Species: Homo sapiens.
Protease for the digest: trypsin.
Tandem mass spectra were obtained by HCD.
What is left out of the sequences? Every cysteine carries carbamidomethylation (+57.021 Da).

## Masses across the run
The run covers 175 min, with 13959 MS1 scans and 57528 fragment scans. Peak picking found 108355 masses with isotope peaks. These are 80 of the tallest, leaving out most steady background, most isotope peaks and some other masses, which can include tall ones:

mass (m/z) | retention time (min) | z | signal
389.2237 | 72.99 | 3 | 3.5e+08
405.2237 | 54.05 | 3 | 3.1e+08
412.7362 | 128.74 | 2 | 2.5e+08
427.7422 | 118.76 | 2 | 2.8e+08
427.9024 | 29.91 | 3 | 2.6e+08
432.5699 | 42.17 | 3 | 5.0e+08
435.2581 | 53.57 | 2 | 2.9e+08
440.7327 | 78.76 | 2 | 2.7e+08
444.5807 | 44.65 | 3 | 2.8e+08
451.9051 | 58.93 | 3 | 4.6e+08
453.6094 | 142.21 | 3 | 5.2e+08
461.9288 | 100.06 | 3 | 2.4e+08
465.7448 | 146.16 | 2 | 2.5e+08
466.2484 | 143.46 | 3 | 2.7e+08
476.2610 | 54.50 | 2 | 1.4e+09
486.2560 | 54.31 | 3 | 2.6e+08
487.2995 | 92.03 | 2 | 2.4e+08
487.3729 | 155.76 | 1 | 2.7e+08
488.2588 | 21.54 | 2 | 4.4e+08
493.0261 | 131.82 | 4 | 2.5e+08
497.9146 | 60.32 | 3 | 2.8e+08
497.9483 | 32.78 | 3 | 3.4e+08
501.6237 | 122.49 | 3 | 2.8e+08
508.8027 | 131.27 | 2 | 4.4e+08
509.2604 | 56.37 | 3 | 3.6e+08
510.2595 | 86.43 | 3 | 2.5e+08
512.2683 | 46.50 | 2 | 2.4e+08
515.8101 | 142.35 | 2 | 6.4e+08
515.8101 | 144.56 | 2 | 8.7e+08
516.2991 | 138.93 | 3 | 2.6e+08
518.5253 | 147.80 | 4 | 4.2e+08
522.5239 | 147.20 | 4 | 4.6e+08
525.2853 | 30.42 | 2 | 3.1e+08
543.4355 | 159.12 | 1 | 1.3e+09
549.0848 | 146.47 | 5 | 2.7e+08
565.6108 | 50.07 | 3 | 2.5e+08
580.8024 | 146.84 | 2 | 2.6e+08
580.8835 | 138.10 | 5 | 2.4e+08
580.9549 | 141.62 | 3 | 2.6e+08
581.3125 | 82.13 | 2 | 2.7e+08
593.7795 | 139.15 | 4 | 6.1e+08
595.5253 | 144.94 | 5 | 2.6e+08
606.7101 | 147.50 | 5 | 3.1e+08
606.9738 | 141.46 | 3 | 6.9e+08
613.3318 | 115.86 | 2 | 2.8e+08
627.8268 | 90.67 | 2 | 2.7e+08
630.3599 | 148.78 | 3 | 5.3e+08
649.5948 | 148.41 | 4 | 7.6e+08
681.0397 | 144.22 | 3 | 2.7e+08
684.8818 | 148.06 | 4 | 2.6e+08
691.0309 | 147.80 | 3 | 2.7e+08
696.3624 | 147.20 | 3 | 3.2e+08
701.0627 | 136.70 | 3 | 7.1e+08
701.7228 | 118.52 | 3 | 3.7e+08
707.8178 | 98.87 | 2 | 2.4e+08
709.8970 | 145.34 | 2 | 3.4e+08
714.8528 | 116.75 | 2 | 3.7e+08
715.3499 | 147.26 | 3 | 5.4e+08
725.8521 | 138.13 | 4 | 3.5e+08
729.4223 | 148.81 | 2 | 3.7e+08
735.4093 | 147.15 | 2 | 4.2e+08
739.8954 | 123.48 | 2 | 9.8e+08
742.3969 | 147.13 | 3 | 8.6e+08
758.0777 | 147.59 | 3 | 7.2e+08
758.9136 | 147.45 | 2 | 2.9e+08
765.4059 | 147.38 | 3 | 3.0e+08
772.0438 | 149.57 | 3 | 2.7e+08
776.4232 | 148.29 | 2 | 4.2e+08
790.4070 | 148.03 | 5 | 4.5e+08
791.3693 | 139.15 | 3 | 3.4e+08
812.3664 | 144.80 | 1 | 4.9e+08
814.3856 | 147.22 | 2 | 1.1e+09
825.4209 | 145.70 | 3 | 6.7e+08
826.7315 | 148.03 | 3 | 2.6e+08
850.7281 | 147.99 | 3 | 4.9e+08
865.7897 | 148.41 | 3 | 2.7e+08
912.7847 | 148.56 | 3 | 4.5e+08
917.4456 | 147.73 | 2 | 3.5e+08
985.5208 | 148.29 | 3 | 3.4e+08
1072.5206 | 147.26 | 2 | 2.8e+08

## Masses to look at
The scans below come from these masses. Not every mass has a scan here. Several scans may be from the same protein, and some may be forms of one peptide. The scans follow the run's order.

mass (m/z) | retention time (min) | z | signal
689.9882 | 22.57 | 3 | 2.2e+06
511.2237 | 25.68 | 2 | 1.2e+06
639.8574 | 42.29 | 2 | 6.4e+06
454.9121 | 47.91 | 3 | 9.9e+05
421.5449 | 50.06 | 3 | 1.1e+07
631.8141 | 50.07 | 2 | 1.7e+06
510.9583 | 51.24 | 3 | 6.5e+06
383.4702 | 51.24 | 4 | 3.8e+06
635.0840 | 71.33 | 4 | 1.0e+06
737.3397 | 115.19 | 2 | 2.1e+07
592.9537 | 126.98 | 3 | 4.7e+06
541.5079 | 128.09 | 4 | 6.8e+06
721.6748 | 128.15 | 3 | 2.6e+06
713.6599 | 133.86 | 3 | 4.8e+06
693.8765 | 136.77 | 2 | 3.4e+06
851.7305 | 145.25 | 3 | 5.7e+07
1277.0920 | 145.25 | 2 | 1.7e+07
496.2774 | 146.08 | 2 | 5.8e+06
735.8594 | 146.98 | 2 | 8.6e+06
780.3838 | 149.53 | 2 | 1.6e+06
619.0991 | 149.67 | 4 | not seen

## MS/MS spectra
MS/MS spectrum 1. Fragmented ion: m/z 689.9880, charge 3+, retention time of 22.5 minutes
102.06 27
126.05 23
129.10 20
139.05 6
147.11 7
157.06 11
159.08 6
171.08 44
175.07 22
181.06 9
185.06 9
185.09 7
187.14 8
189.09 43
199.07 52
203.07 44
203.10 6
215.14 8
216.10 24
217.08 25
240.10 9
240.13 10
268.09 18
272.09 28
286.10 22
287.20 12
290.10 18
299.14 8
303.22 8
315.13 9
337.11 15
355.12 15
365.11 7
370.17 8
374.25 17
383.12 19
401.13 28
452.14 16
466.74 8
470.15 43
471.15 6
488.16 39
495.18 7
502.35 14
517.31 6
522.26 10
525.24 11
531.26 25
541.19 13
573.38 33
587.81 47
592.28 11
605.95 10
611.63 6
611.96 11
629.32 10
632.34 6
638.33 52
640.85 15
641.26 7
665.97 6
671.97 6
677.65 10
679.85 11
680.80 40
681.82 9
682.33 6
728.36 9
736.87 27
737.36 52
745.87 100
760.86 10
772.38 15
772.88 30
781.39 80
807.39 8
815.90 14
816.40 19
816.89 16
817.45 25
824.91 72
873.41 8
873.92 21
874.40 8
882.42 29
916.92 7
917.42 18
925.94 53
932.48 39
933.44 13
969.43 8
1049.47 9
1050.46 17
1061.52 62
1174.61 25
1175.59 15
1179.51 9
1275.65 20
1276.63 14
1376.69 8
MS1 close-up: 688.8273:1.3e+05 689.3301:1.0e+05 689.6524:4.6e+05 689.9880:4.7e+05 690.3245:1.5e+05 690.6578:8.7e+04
Top hit: ESSDSANTTIEDEDAKARK at M+1
Reliability: 99%
Source protein: a variant or close relative of Calcium/calmodulin-dependent protein kinase type II subunit beta (CAMK2B, Q13554)
Labelled peaks: 102.06 -> a1, 129.10 -> y1-H2O, 147.11 -> y1, 157.06 -> internal-SS-H2O, 159.08 -> internal-SA, 175.07 -> internal-SS, 185.06 -> internal-SD-H2O, 185.09 -> internal-TT-H2O, 187.14 -> internal-TI-CO, 189.09 -> a2, 199.07 -> b2-H2O, 203.07 -> internal-SD, 203.10 -> internal-TT, 215.14 -> internal-TI, 216.10 -> internal-NT, 217.08 -> b2, 272.09 -> internal-SSD-H2O, 286.10 -> b3-H2O, 287.20 -> y5++, 290.10 -> internal-SSD, 303.22 -> y2, 374.25 -> y3, 401.13 -> b4-H2O, 466.74 -> y8++, 488.16 -> b5-H2O, 502.35 -> y4, 522.26 -> y9-H2O++, 531.26 -> y9++, 573.38 -> y5, 587.81 -> y10++, 629.32 -> y11-H2O++, 638.33 -> y11++, 679.85 -> y12-H2O++, 736.87 -> y13-H2O++, 737.36 -> y13-NH3++, 745.87 -> y13++, 772.38 -> y14-H2O++, 772.88 -> y14-NH3++, 781.39 -> y14++, 815.90 -> y15-H2O++, 816.40 -> y15-NH3++, 817.45 -> y7, 824.91 -> y15++, 873.41 -> y16-H2O++, 873.92 -> y16-NH3++, 882.42 -> y16++, 917.42 -> y17-NH3++, 925.94 -> y17++, 932.48 -> y8, 1061.52 -> y9, 1174.61 -> y10, 1275.65 -> y11, 1376.69 -> y12

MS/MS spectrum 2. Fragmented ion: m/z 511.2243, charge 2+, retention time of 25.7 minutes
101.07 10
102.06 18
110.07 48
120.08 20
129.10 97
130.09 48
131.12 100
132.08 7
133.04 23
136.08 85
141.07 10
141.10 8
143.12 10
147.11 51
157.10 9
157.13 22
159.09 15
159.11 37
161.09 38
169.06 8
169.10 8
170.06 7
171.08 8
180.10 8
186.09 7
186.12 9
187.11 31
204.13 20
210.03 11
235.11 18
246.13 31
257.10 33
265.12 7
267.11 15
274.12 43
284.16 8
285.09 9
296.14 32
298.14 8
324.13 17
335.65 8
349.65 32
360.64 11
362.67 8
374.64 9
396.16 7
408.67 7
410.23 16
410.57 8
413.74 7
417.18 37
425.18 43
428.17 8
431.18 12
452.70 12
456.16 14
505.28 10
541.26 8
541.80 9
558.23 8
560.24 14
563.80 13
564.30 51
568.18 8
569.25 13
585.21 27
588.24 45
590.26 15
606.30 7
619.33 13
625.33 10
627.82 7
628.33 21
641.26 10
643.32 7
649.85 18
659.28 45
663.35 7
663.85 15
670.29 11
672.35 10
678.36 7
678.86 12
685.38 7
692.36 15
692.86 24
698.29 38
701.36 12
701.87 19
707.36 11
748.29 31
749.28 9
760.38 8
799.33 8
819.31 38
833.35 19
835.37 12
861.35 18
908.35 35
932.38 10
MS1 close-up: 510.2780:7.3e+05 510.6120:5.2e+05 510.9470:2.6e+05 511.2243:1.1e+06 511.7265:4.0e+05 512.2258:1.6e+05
Top hit: LCTGHEYAA
Reliability: 99%
Source protein: Calcium/calmodulin-dependent protein kinase type II subunit beta (CAMK2B, Q13554)
Labelled peaks: 102.06 -> E immonium, 110.07 -> H immonium, 133.04 -> C(cam) immonium, 136.08 -> Y immonium, 161.09 -> y2, 246.13 -> a2, 274.12 -> b2, 296.14 -> internal-TGH, 324.13 -> internal-GHE, 349.65 -> b6++, 425.18 -> internal-TGHE, 431.18 -> b7++, 456.16 -> internal-CTGH, 541.26 -> a5, 569.25 -> b5, 590.26 -> y5, 670.29 -> a6, 698.29 -> b6, 833.35 -> a7, 861.35 -> b7, 908.35 -> y8

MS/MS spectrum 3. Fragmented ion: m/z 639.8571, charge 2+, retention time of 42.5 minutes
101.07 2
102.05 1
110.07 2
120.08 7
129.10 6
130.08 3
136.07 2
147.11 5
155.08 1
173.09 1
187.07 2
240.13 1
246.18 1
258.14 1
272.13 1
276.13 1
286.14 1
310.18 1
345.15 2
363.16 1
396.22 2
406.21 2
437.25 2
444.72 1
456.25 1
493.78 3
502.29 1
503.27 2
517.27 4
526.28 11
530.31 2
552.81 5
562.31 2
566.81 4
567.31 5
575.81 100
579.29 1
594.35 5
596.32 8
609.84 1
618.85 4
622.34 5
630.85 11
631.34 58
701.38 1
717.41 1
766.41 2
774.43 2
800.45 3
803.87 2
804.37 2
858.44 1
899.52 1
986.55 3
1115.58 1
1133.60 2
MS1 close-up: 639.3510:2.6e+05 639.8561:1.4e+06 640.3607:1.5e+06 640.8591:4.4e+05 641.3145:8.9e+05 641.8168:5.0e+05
Top hit: GAFSVVRRCVK
Reliability: 99%
Source protein: Calcium/calmodulin-dependent protein kinase type II subunit beta (CAMK2B, Q13554) (or a close relative)
Labelled peaks: 101.07 -> a2, 120.08 -> F immonium, 129.10 -> y1-H2O, 130.08 -> y1-NH3, 147.11 -> y1, 246.18 -> y2, 276.13 -> b3, 345.15 -> b4-H2O, 363.16 -> b4, 406.21 -> y3, 437.25 -> b8++, 493.78 -> y8-NH3++, 502.29 -> y8++, 517.27 -> b9++, 562.31 -> y4, 566.81 -> b10++, 567.31 -> y9-NH3++, 630.85 -> parent-H2O++, 631.34 -> parent-NH3++, 701.38 -> y5-NH3, 717.41 -> b7, 800.45 -> y6-NH3, 899.52 -> y7-NH3, 986.55 -> y8-NH3

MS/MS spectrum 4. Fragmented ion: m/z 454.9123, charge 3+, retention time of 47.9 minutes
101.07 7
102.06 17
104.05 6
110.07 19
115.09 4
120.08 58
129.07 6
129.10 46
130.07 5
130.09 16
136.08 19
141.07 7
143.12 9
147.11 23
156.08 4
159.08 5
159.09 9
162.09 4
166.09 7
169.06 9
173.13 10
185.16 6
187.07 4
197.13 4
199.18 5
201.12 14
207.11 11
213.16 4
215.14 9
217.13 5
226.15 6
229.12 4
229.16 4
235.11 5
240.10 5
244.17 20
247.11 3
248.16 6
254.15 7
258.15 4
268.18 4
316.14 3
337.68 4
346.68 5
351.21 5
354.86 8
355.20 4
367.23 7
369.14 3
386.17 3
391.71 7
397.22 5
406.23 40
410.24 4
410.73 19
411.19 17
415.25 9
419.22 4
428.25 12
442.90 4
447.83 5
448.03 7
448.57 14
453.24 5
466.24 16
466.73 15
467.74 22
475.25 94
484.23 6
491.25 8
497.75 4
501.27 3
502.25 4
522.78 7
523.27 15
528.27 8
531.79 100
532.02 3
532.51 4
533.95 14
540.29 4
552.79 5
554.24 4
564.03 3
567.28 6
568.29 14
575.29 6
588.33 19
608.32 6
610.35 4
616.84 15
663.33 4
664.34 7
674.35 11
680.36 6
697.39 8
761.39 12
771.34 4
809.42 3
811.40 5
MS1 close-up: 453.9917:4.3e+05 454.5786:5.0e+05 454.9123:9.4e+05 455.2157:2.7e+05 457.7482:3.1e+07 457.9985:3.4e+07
Top hit: unassigned

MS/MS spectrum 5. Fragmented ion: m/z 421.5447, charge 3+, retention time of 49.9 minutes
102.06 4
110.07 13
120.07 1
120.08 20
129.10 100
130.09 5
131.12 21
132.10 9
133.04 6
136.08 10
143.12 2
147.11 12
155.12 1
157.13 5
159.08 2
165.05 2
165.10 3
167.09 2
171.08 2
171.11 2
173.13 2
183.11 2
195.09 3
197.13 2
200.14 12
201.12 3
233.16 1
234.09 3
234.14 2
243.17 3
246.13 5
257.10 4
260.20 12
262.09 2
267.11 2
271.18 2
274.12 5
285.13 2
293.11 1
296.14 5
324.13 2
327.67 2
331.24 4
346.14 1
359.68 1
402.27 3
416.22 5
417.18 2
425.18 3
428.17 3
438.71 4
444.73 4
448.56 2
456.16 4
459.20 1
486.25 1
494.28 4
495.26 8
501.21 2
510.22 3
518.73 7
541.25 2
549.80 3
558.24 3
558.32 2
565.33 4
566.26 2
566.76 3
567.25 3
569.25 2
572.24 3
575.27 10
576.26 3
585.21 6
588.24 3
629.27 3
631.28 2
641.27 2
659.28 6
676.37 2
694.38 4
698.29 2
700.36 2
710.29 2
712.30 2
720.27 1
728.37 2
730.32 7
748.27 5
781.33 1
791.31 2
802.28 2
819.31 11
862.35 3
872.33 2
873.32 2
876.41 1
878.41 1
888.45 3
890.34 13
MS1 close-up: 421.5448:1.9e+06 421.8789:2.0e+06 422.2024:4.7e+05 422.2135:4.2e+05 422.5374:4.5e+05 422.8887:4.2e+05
Compared with scan 2, the neutral mass is about 241.18 Da heavier. Shared peaks include scan 2's b2, b5 and b6. Moved by the same mass: that scan's y2 to 402.27 (y4 here).
Top hit: LCTGHEYAAKI
Reliability: 99%
Source protein: Calcium/calmodulin-dependent protein kinase type II subunit beta (CAMK2B, Q13554)
Labelled peaks: 102.06 -> E immonium, 110.07 -> H immonium, 132.10 -> y1, 133.04 -> C(cam) immonium, 136.08 -> Y immonium, 243.17 -> y2-NH3, 246.13 -> a2, 260.20 -> y2, 271.18 -> internal-AAK, 274.12 -> b2, 285.13 -> b5++, 296.14 -> internal-TGH, 324.13 -> internal-GHE, 331.24 -> y3, 402.27 -> y4, 416.22 -> y7++, 425.18 -> internal-TGHE, 444.73 -> y8++, 456.16 -> internal-CTGH, 486.25 -> y9-H2O++, 495.26 -> y9++, 501.21 -> internal-HEYA, 541.25 -> a5, 565.33 -> y5, 566.26 -> b10++, 566.76 -> y10-NH3++, 569.25 -> b5, 575.27 -> y10++, 676.37 -> y6-H2O, 694.38 -> y6, 698.29 -> b6, 888.45 -> y8

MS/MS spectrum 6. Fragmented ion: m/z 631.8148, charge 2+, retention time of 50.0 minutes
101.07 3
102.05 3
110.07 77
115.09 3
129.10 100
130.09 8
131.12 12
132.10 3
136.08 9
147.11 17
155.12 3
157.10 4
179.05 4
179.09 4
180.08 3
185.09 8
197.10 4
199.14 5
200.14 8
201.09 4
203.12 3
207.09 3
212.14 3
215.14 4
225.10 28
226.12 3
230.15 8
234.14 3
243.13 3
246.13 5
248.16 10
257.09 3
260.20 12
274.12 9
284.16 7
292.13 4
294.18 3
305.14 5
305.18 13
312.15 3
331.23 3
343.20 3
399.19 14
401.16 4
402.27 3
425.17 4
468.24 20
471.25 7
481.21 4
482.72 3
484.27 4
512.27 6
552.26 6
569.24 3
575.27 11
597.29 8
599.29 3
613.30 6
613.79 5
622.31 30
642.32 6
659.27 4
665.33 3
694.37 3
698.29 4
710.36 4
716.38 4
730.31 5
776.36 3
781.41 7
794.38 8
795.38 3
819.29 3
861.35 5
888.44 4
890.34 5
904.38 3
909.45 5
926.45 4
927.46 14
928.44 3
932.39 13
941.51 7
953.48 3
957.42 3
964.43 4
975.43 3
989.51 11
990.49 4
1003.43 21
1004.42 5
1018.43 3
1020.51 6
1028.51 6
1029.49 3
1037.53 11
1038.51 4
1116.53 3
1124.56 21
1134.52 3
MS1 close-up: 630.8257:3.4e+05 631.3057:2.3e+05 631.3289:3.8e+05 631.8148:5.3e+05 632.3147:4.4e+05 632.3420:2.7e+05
The same neutral mass as scan 5, at another charge and at about the same time. Recurring here: scan 5's b6, y1, y2, y3, y4, y6, y8 and y10++.
Top hit: LCTGHEYAAKI
Reliability: 99%
Source protein: Calcium/calmodulin-dependent protein kinase type II subunit beta (CAMK2B, Q13554)
Labelled peaks: 102.05 -> E immonium, 110.07 -> H immonium, 132.10 -> y1, 136.08 -> Y immonium, 246.13 -> a2, 260.20 -> y2, 274.12 -> b2, 331.23 -> y3, 402.27 -> y4, 425.17 -> internal-TGHE, 569.24 -> b5, 575.27 -> y10++, 694.37 -> y6, 698.29 -> b6, 861.35 -> b7, 888.44 -> y8, 932.39 -> b8, 975.43 -> a9, 989.51 -> y9, 1003.43 -> b9

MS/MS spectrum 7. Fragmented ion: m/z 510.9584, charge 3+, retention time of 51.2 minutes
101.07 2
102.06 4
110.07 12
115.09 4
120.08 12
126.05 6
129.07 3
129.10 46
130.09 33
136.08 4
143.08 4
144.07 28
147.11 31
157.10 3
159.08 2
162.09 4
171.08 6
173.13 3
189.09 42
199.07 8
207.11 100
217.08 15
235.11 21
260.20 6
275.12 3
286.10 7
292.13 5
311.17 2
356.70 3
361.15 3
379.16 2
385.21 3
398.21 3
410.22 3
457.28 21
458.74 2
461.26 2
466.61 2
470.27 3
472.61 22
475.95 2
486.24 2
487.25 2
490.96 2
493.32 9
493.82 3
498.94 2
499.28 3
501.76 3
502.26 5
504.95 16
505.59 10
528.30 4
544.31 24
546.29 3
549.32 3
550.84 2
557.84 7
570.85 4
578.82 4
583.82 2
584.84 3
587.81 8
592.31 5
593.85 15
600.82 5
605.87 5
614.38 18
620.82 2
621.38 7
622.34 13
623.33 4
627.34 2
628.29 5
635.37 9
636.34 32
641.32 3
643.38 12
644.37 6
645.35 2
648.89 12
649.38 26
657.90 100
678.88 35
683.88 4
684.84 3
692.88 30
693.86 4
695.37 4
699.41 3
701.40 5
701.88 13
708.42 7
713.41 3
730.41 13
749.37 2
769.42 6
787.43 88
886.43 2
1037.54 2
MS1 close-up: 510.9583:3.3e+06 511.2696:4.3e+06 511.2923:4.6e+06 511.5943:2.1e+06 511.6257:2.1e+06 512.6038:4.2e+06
Top hit: DTSLETRRQLALK
Reliability: 99%
Source protein: Bifunctional purine biosynthesis protein ATIC (ATIC, P31939)
Labelled peaks: 101.07 -> Q immonium, 102.06 -> E immonium, 129.10 -> y1-H2O, 130.09 -> y1-NH3, 147.11 -> y1, 189.09 -> a2, 199.07 -> b2-H2O, 217.08 -> b2, 260.20 -> y2, 286.10 -> b3-H2O, 472.61 -> y12+++, 493.32 -> y8++, 504.95 -> parent-H2O+++, 549.32 -> y9-NH3++, 557.84 -> y9++, 592.31 -> b10-NH3++, 600.82 -> b10++, 605.87 -> y10-NH3++, 614.38 -> y10++, 627.34 -> b11-H2O++, 636.34 -> b11++, 648.89 -> y11-H2O++, 649.38 -> y11-NH3++, 657.90 -> y11++, 683.88 -> b12-H2O++, 692.88 -> b12++, 699.41 -> y12-H2O++, 708.42 -> y12++

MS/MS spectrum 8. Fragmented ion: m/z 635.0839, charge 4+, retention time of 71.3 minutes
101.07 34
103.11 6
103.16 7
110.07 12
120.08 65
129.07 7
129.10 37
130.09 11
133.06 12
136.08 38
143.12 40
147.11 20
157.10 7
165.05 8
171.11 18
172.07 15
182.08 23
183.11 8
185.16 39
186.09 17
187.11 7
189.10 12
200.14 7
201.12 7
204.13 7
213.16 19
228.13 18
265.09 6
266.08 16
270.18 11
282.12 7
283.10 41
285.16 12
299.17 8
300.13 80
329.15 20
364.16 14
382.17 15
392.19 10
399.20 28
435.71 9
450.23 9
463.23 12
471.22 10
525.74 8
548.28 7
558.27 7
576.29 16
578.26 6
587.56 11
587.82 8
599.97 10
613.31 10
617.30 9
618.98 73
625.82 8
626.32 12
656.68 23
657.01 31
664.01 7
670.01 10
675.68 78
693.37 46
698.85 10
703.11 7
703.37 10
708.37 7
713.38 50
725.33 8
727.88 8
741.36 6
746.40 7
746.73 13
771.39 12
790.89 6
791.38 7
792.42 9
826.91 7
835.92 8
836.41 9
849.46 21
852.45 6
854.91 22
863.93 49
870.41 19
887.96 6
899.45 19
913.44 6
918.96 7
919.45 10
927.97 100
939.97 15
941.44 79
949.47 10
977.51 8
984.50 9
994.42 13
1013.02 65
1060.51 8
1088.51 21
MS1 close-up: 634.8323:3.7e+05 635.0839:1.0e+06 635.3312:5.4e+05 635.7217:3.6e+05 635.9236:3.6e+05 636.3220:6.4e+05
Top hit: NGQVIGIGAGQQSRIHCTRLAGDK at M+1
Reliability: 90%
Source protein: Bifunctional purine biosynthesis protein ATIC (ATIC, P31939)
Labelled peaks: 101.07 -> Q immonium, 110.07 -> H immonium, 129.07 -> internal-GA, 129.10 -> y1-H2O, 130.09 -> y1-NH3, 143.12 -> internal-IG-CO, 147.11 -> y1, 171.11 -> internal-IG, 172.07 -> b2, 185.16 -> internal-VI-CO, 186.09 -> internal-GQ, 200.14 -> internal-QV-CO, 213.16 -> internal-VI, 228.13 -> internal-QV, 270.18 -> internal-VIG, 282.12 -> b3-H2O, 283.10 -> b3-NH3, 285.16 -> internal-GQV, 299.17 -> internal-GIGA, 300.13 -> b3, 382.17 -> b4-NH3, 399.20 -> b4, 576.29 -> y15+++, 599.97 -> y16+++, 618.98 -> y17+++, 656.68 -> y18+++, 657.01 -> y18+++ M+1, 675.68 -> y19+++, 698.85 -> y12-NH3++, 713.38 -> y20+++, 746.40 -> y21+++, 746.73 -> y21+++ M+1, 771.39 -> y13++, 792.42 -> b9-H2O, 826.91 -> y14-NH3++, 849.46 -> b10-H2O, 863.93 -> y15++, 899.45 -> y16++, 918.96 -> y17-H2O++, 919.45 -> y17-NH3++, 927.97 -> y17++, 977.51 -> b11-H2O, 984.50 -> y18++, 1013.02 -> y19++

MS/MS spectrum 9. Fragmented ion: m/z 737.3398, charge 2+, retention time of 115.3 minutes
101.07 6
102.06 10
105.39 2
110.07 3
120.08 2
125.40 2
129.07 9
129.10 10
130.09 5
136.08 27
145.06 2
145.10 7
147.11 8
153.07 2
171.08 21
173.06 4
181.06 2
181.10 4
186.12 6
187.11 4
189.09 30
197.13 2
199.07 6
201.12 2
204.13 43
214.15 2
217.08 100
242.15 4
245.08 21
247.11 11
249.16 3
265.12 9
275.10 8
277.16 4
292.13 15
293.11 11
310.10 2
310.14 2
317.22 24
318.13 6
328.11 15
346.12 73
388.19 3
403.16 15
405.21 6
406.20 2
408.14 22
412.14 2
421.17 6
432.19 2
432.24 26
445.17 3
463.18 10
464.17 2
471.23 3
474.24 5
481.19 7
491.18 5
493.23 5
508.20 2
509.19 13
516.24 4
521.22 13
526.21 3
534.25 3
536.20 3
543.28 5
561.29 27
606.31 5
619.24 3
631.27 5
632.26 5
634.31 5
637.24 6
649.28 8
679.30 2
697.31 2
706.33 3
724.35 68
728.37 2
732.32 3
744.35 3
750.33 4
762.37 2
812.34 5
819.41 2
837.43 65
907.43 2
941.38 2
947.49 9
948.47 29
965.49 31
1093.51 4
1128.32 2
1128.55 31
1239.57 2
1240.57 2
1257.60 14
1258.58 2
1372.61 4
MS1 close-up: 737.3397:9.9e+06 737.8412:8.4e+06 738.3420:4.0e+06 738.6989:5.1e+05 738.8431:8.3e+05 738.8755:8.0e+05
Top hit: TDEYQLYEDIGK
Reliability: 99%
Source protein: Calcium/calmodulin-dependent protein kinase type II subunit beta (CAMK2B, Q13554)
Labelled peaks: 101.07 -> Q immonium, 102.06 -> E immonium, 129.10 -> y1-H2O, 130.09 -> y1-NH3, 136.08 -> Y immonium, 147.11 -> y1, 186.12 -> y2-H2O, 187.11 -> y2-NH3, 189.09 -> a2, 199.07 -> b2-H2O, 204.13 -> y2, 214.15 -> internal-QL-CO, 217.08 -> b2, 242.15 -> internal-QL, 245.08 -> internal-DE, 249.16 -> internal-LY-CO, 265.12 -> internal-EY-CO, 275.10 -> internal-EY-H2O, 277.16 -> internal-LY, 292.13 -> internal-YQ, 293.11 -> internal-EY, 317.22 -> y3, 318.13 -> a3, 328.11 -> b3-H2O, 346.12 -> b3, 388.19 -> internal-LYE-H2O, 403.16 -> internal-EYQ-H2O, 405.21 -> internal-YQL, 406.20 -> internal-LYE, 408.14 -> internal-DEY, 421.17 -> internal-EYQ, 432.24 -> y4, 474.24 -> y8-H2O++, 481.19 -> a4, 491.18 -> b4-H2O, 509.19 -> b4, 521.22 -> internal-LYED, 534.25 -> internal-EYQL, 536.20 -> internal-DEYQ, 543.28 -> y5-H2O, 561.29 -> y5, 619.24 -> b5-H2O, 637.24 -> b5, 706.33 -> y6-H2O, 724.35 -> y6, 732.32 -> b6-H2O, 750.33 -> b6, 837.43 -> y7, 947.49 -> y8-H2O, 948.47 -> y8-NH3, 965.49 -> y8, 1128.55 -> y9, 1240.57 -> y10-NH3, 1257.60 -> y10

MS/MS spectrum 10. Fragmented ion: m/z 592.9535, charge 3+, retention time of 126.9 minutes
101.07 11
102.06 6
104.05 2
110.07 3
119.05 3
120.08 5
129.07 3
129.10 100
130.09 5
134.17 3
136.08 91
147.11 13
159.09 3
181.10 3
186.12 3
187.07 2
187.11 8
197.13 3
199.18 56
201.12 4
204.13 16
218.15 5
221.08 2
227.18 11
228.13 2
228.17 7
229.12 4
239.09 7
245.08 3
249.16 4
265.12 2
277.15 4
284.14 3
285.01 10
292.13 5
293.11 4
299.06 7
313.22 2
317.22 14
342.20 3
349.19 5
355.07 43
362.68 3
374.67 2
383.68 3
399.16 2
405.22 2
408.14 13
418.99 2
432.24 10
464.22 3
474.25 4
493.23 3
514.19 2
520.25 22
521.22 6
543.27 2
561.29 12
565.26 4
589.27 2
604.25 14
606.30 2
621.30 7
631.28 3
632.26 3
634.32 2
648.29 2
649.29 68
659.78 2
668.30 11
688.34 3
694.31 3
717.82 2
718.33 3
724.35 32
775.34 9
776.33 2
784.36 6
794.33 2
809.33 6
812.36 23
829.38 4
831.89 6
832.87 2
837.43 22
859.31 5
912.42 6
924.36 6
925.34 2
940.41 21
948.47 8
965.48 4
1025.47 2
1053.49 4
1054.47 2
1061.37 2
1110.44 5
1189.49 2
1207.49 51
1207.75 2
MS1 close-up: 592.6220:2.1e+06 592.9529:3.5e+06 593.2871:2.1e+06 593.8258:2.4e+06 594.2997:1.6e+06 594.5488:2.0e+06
Compared with scan 9, the neutral mass is about 303.17 Da heavier. Recurring here: that scan's y1, y2, y3, y4, y5, y6 and y7. Moved by the same mass: scan 9's b2 to 520.25 (b4 here), b3 to 649.29 (b5 here), b4 to 812.36 (b6 here), b5 to 940.41 (b7 here), b6 to 1053.49 (b8 here).
Top hit: RFTDEYQLYEDIGK
Reliability: 99%
Source protein: Calcium/calmodulin-dependent protein kinase type II subunit beta (CAMK2B, Q13554)
Labelled peaks: 101.07 -> Q immonium, 102.06 -> E immonium, 120.08 -> F immonium, 129.10 -> y1-H2O, 130.09 -> y1-NH3, 136.08 -> Y immonium, 147.11 -> y1, 186.12 -> y2-H2O, 187.11 -> y2-NH3, 201.12 -> internal-DI-CO, 204.13 -> y2, 229.12 -> internal-DI, 245.08 -> internal-DE, 249.16 -> internal-LY-CO, 265.12 -> internal-EY-CO, 277.15 -> internal-LY, 292.13 -> internal-YQ, 293.11 -> internal-EY, 317.22 -> y3, 362.68 -> y6++, 408.14 -> internal-DEY, 432.24 -> y4, 474.25 -> y8-H2O++, 520.25 -> b4, 521.22 -> internal-LYED, 561.29 -> y5, 621.30 -> a5, 631.28 -> b5-H2O, 632.26 -> b5-NH3, 649.29 -> b5, 724.35 -> y6, 784.36 -> a6, 812.36 -> b6, 837.43 -> y7, 912.42 -> a7, 940.41 -> b7, 948.47 -> y8-NH3, 1053.49 -> b8

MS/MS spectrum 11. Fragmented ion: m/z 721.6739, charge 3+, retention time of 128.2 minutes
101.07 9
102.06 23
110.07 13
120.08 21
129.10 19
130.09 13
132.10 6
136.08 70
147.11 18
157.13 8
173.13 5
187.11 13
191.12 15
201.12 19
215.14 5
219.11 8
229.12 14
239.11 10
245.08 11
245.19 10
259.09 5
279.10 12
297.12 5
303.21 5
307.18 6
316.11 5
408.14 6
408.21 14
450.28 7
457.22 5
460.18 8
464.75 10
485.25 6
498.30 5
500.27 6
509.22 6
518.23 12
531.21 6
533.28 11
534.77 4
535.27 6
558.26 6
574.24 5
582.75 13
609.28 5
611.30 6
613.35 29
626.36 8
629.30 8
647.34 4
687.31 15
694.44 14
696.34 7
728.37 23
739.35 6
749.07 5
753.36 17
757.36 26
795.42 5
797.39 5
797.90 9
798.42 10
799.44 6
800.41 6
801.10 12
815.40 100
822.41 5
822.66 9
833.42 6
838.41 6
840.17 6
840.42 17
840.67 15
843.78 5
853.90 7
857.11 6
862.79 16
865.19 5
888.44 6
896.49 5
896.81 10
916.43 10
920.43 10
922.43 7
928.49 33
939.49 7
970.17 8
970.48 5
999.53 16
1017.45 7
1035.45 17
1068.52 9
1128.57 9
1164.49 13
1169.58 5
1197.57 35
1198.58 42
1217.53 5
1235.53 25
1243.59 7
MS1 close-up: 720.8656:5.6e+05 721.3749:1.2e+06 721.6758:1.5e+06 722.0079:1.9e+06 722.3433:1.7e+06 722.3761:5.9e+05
Top hit: AFTHTAQYDEAISDYFRK
Reliability: 99%
Source protein: Bifunctional purine biosynthesis protein ATIC (ATIC, P31939)
Labelled peaks: 101.07 -> Q immonium, 102.06 -> E immonium, 110.07 -> H immonium, 120.08 -> F immonium, 129.10 -> y1-H2O, 130.09 -> y1-NH3, 136.08 -> Y immonium, 147.11 -> y1, 173.13 -> internal-IS-CO, 191.12 -> a2, 201.12 -> internal-IS, 219.11 -> b2, 239.11 -> internal-TH, 245.08 -> internal-DE, 279.10 -> internal-YD, 303.21 -> y2, 307.18 -> y4++, 316.11 -> internal-DEA, 408.14 -> internal-YDE, 408.21 -> y6++, 450.28 -> y3, 457.22 -> b4, 464.75 -> y7++, 500.27 -> y8++, 509.22 -> b9-H2O++, 518.23 -> b9++, 558.26 -> b5, 574.24 -> b10-NH3++, 582.75 -> b10++, 611.30 -> b6-H2O, 613.35 -> y4, 629.30 -> b6, 728.37 -> y5, 739.35 -> b7-H2O, 757.36 -> b7, 797.39 -> y6-H2O, 815.40 -> y6, 853.90 -> y14++, 920.43 -> b8, 922.43 -> y15++, 928.49 -> y7, 999.53 -> y8, 1017.45 -> b9-H2O, 1035.45 -> b9, 1128.57 -> y9, 1164.49 -> b10, 1217.53 -> b11-H2O, 1235.53 -> b11, 1243.59 -> y10

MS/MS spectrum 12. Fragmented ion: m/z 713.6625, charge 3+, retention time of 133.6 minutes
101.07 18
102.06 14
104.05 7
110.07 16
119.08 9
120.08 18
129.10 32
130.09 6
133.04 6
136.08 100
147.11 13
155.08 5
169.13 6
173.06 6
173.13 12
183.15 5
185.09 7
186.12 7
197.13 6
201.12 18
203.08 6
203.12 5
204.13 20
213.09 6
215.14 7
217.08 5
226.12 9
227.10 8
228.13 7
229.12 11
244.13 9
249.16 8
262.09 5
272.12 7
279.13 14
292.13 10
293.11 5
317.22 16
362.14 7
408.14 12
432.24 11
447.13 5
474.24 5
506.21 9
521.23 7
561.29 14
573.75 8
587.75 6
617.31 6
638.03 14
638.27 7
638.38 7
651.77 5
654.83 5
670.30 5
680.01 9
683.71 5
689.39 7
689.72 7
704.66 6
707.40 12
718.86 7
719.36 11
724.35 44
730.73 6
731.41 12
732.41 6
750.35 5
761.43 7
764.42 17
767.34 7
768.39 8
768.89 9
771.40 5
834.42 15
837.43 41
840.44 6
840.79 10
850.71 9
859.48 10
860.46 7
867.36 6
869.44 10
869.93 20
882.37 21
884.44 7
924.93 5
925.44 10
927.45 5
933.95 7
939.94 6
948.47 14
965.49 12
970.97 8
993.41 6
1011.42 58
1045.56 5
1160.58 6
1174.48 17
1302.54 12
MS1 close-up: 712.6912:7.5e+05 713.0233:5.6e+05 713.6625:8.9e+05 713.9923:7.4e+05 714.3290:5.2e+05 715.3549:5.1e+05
Relative to scan 10, the neutral mass is about 362.13 Da heavier. The peaks in common include that scan's y1, y2, y3, y4, y5, y6 and y7. Shifted by that mass: that scan's b4 to 882.37 (b7 here), b5 to 1011.42 (b8 here), b6 to 1174.48 (b9 here), b7 to 1302.54 (b10 here).
Top hit: TCTRFTDEYQLYEDIGK
Reliability: 99%
Source protein: Calcium/calmodulin-dependent protein kinase type II subunit beta (CAMK2B, Q13554)
Labelled peaks: 101.07 -> Q immonium, 102.06 -> E immonium, 120.08 -> F immonium, 129.10 -> y1-H2O, 130.09 -> y1-NH3, 133.04 -> C(cam) immonium, 136.08 -> Y immonium, 147.11 -> y1, 186.12 -> y2-H2O, 201.12 -> internal-DI-CO, 204.13 -> y2, 217.08 -> internal-TD, 229.12 -> internal-DI, 262.09 -> b2, 292.13 -> internal-YQ, 293.11 -> internal-EY, 317.22 -> y3, 408.14 -> internal-DEY, 432.24 -> y4, 474.24 -> y8-H2O++, 506.21 -> b8++, 521.23 -> internal-LYED, 561.29 -> y5, 587.75 -> b9++, 651.77 -> b10++, 724.35 -> y6, 767.34 -> b6, 837.43 -> y7, 882.37 -> b7, 948.47 -> y8-NH3, 965.49 -> y8, 993.41 -> b8-H2O, 1011.42 -> b8, 1174.48 -> b9, 1302.54 -> b10

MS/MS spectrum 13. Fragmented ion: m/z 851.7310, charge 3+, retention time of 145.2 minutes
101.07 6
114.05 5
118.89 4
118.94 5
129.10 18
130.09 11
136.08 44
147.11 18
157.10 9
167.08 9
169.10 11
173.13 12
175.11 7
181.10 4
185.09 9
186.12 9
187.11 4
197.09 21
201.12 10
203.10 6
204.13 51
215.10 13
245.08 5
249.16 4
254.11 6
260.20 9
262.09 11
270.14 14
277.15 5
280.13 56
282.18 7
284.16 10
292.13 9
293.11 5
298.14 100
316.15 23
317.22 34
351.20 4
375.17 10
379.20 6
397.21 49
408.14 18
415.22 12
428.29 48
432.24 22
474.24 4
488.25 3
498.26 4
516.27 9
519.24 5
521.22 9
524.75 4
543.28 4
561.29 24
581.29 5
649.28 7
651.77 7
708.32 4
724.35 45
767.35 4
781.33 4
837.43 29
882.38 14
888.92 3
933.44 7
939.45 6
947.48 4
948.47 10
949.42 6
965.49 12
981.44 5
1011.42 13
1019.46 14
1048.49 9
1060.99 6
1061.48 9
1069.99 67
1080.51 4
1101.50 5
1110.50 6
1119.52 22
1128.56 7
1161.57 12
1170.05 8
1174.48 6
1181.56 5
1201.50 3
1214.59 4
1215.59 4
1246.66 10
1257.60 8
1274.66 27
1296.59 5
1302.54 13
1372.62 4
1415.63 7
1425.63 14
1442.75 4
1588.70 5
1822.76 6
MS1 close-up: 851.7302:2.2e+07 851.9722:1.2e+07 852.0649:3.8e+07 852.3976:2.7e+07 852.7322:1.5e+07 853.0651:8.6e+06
Compared with scan 12, this peptide measures about 414.21 Da heavier. The peaks in common include scan 12's y1, y2, y3, y4, y5, y6, y7 and y8. Moved by the same mass: that scan's b6 to 1181.56 (b10 here), b7 to 1296.59 (b11 here), b8 to 1425.63 (b12 here), b9 to 1588.70 (b13 here).
Top hit: [Acetyl]-ATTVTCTRFTDEYQLYEDIGK
Reliability: 99%
Source protein: Calcium/calmodulin-dependent protein kinase type II subunit beta (CAMK2B, Q13554)
Labelled peaks: 101.07 -> Q immonium, 114.05 -> b1, 129.10 -> y1-H2O, 130.09 -> y1-NH3, 136.08 -> Y immonium, 147.11 -> y1, 173.13 -> internal-TV-CO, 175.11 -> internal-TT-CO, 185.09 -> internal-TT-H2O, 186.12 -> y2-H2O, 187.11 -> a2, 197.09 -> b2-H2O, 201.12 -> internal-TV, 203.10 -> internal-TT, 204.13 -> y2, 215.10 -> b2, 245.08 -> internal-DE, 249.16 -> internal-LY-CO, 262.09 -> internal-TC, 277.15 -> internal-LY, 292.13 -> internal-YQ, 293.11 -> internal-EY, 298.14 -> b3-H2O, 316.15 -> b3, 317.22 -> y3, 397.21 -> b4-H2O, 408.14 -> internal-DEY, 415.22 -> b4, 432.24 -> y4, 474.24 -> y8-H2O++, 498.26 -> b5-H2O, 516.27 -> b5, 519.24 -> internal-TCTR, 521.22 -> internal-LYED, 543.28 -> y5-H2O, 561.29 -> y5, 724.35 -> y6, 837.43 -> y7, 888.92 -> y14++, 933.44 -> b8, 939.45 -> y15++, 947.48 -> y8-H2O, 948.47 -> y8-NH3, 965.49 -> y8, 1019.46 -> y16++, 1060.99 -> y17-H2O++, 1061.48 -> b17++, 1069.99 -> y17++, 1080.51 -> b9, 1119.52 -> y18++, 1128.56 -> y9, 1170.05 -> y19++, 1181.56 -> b10, 1257.60 -> y10, 1296.59 -> b11, 1372.62 -> y11, 1425.63 -> b12, 1588.70 -> b13
Probable second peptide in the scan: RFGLEGCEVLIPALK (2+), giving 260.20 -> y2, 428.29 -> y4, 949.42 -> b8, 1048.49 -> b9, 1161.57 -> b10, 1274.66 -> b11, 1442.75 -> b13

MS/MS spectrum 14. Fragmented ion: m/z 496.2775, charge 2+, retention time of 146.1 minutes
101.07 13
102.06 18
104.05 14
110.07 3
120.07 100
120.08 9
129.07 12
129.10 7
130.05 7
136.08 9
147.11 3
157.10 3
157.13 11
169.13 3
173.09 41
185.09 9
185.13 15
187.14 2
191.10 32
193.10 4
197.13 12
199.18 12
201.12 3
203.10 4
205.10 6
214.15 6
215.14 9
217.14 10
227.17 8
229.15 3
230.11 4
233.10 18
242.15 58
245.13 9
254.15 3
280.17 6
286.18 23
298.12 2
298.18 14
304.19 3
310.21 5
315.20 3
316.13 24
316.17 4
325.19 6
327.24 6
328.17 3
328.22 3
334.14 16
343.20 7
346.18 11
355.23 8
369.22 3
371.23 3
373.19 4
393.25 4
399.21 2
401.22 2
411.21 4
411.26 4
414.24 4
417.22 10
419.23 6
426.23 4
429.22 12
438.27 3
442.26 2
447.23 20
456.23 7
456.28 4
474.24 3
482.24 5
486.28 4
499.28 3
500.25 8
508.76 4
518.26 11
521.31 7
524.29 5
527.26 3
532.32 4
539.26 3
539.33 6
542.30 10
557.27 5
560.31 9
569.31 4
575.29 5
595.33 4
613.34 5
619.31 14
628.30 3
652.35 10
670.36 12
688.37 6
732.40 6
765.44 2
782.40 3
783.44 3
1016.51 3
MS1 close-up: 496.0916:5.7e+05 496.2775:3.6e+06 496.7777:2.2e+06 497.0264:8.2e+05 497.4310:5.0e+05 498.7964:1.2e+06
Top hit: GAILTTMLAT
Reliability: 99%
Source protein: Calcium/calmodulin-dependent protein kinase type II subunit beta (CAMK2B, Q13554) (or a close relative)
Labelled peaks: 101.07 -> a2, 102.06 -> y1-H2O, 104.05 -> M immonium, 120.07 -> y1, 129.07 -> b2, 157.13 -> internal-AI-CO, 173.09 -> y2-H2O, 185.09 -> internal-TT-H2O, 185.13 -> internal-AI, 187.14 -> internal-LT-CO, 191.10 -> y2, 197.13 -> internal-LT-H2O, 199.18 -> internal-IL-CO, 203.10 -> internal-TT, 205.10 -> internal-TM-CO, 214.15 -> a3, 215.14 -> internal-LT, 217.14 -> internal-ML-CO, 227.17 -> internal-IL, 233.10 -> internal-TM, 242.15 -> b3, 245.13 -> internal-ML, 286.18 -> y3-H2O, 304.19 -> y3, 316.13 -> internal-TTM-H2O, 316.17 -> internal-MLA, 327.24 -> a4, 328.17 -> internal-TML-H2O, 334.14 -> internal-TTM, 346.18 -> internal-TML, 355.23 -> b4, 417.22 -> y4-H2O, 438.27 -> b5-H2O, 447.23 -> internal-LTTM, 456.28 -> b5, 518.26 -> y5-H2O, 619.31 -> y6-H2O, 670.36 -> b7-H2O, 688.37 -> b7, 732.40 -> y7-H2O, 783.44 -> b8-H2O

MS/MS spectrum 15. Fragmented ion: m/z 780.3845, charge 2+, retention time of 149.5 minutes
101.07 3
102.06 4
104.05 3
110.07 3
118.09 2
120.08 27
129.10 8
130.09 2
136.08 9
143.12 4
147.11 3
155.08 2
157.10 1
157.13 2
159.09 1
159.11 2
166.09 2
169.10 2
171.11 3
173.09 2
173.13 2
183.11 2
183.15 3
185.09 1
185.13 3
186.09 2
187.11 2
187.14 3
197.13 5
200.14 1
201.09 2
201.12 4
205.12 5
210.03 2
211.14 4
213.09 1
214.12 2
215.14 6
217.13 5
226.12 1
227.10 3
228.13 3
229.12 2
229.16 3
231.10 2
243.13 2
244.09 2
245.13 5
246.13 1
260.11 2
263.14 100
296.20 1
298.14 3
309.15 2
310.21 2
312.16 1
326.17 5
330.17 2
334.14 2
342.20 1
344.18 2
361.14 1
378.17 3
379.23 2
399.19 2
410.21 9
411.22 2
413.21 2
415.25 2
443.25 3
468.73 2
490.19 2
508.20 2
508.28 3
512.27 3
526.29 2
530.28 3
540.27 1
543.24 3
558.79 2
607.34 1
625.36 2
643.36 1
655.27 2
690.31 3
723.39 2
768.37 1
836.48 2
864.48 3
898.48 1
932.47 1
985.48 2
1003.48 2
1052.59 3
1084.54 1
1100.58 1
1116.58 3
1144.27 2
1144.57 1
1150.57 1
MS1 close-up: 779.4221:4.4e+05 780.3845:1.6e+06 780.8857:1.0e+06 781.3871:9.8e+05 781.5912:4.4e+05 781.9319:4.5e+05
Top hit: LTEVSISSDAFFPF
Reliability: 99%
Source protein: Bifunctional purine biosynthesis protein ATIC (ATIC, P31939)
Labelled peaks: 102.06 -> E immonium, 120.08 -> F immonium, 159.11 -> internal-VS-CO, 166.09 -> y1, 169.10 -> internal-VS-H2O, 173.13 -> internal-SI-CO, 183.11 -> internal-SI-H2O, 187.11 -> internal-VS, 187.14 -> a2, 197.13 -> b2-H2O, 201.12 -> internal-SI, 213.09 -> internal-TE-H2O, 215.14 -> b2, 229.12 -> internal-EV, 231.10 -> internal-TE, 245.13 -> y2-H2O, 263.14 -> y2, 312.16 -> internal-TEV-H2O, 326.17 -> b3-H2O, 330.17 -> internal-TEV, 334.14 -> internal-DAF, 344.18 -> b3, 361.14 -> internal-SSDA, 410.21 -> y3, 443.25 -> b4, 512.27 -> b5-H2O, 530.28 -> b5, 625.36 -> b6-H2O, 643.36 -> b6, 932.47 -> b9, 985.48 -> b10-H2O, 1003.48 -> b10, 1150.57 -> b11

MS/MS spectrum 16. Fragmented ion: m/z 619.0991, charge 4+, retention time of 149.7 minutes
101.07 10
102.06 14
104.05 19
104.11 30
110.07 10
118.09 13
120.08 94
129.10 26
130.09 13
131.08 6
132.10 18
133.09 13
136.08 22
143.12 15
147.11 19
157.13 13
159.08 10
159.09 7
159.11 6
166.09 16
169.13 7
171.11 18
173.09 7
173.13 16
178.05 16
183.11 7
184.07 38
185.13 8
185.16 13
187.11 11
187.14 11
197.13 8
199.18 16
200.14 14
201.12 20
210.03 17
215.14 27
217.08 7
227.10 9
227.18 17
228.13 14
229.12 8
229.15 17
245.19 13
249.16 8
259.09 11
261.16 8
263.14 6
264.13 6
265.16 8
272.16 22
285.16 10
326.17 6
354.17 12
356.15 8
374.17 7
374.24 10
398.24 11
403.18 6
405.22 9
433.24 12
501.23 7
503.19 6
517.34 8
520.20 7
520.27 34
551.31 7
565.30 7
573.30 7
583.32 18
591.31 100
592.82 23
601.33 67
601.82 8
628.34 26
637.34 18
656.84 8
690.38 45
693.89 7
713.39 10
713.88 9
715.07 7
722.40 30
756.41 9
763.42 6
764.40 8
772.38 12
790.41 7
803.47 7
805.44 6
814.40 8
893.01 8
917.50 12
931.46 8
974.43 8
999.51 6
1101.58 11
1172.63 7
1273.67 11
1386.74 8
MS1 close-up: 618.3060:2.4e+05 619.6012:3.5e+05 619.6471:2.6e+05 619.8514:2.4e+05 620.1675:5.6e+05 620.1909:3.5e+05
Top hit: TGLVEFARNLTALGLNLVASGGTAK
Reliability: 99%
Source protein: Bifunctional purine biosynthesis protein ATIC (ATIC, P31939)
Labelled peaks: 102.06 -> E immonium, 120.08 -> F immonium, 129.10 -> y1-H2O, 130.09 -> y1-NH3, 131.08 -> a2, 147.11 -> y1, 159.08 -> b2, 200.14 -> y2-H2O, 201.12 -> y2-NH3, 272.16 -> b3, 285.16 -> internal-GLN, 398.24 -> internal-LGLN, 433.24 -> y5, 520.27 -> y6, 551.31 -> b10++, 573.30 -> y7-H2O, 591.31 -> y7, 592.82 -> b11-H2O++, 601.82 -> b11++, 628.34 -> b12-H2O++, 637.34 -> b12++, 690.38 -> y8, 693.89 -> b13++, 713.39 -> b14-H2O++, 713.88 -> b14-NH3++, 722.40 -> b14++, 803.47 -> y9, 917.50 -> y10, 1101.58 -> b10, 1273.67 -> b12

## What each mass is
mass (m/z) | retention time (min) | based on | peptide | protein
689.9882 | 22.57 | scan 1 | ESSDSANTTIEDEDAKARK at M+1 | a variant or close relative of CAMK2B
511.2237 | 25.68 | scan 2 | LCTGHEYAA | CAMK2B
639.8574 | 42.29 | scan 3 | GAFSVVRRCVK | CAMK2B (or a close relative)
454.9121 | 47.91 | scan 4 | unassigned | -
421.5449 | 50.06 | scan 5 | LCTGHEYAAKI | CAMK2B
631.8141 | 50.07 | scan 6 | LCTGHEYAAKI | CAMK2B
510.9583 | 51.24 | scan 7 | DTSLETRRQLALK | ATIC
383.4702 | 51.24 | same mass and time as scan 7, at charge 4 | DTSLETRRQLALK | ATIC
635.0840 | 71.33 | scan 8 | NGQVIGIGAGQQSRIHCTRLAGDK at M+1 | ATIC
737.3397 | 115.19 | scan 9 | TDEYQLYEDIGK | CAMK2B
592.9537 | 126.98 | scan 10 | RFTDEYQLYEDIGK | CAMK2B
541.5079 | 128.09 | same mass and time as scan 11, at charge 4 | AFTHTAQYDEAISDYFRK | ATIC
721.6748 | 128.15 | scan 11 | AFTHTAQYDEAISDYFRK | ATIC
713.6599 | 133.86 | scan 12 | TCTRFTDEYQLYEDIGK | CAMK2B
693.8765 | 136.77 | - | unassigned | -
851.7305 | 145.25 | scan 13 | [Acetyl]-ATTVTCTRFTDEYQLYEDIGK | CAMK2B
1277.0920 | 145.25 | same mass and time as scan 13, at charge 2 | [Acetyl]-ATTVTCTRFTDEYQLYEDIGK | CAMK2B
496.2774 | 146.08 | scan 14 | GAILTTMLAT | CAMK2B (or a close relative)
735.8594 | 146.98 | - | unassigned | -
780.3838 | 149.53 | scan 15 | LTEVSISSDAFFPF | ATIC
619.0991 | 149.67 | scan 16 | TGLVEFARNLTALGLNLVASGGTAK | ATIC

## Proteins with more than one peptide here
- Scans 1, 2, 3, 5, 6, 9, 10, 12, 13 and 14: 9 peptides of Calcium/calmodulin-dependent protein kinase type II subunit beta (CAMK2B, Q13554) or of its close relatives.
- Scans 7, 8, 11, 15 and 16: 5 peptides of Bifunctional purine biosynthesis protein ATIC (ATIC, P31939). These scans cover residues 15-39, 165-195, 438-461 and 531-544 of its 592 residues.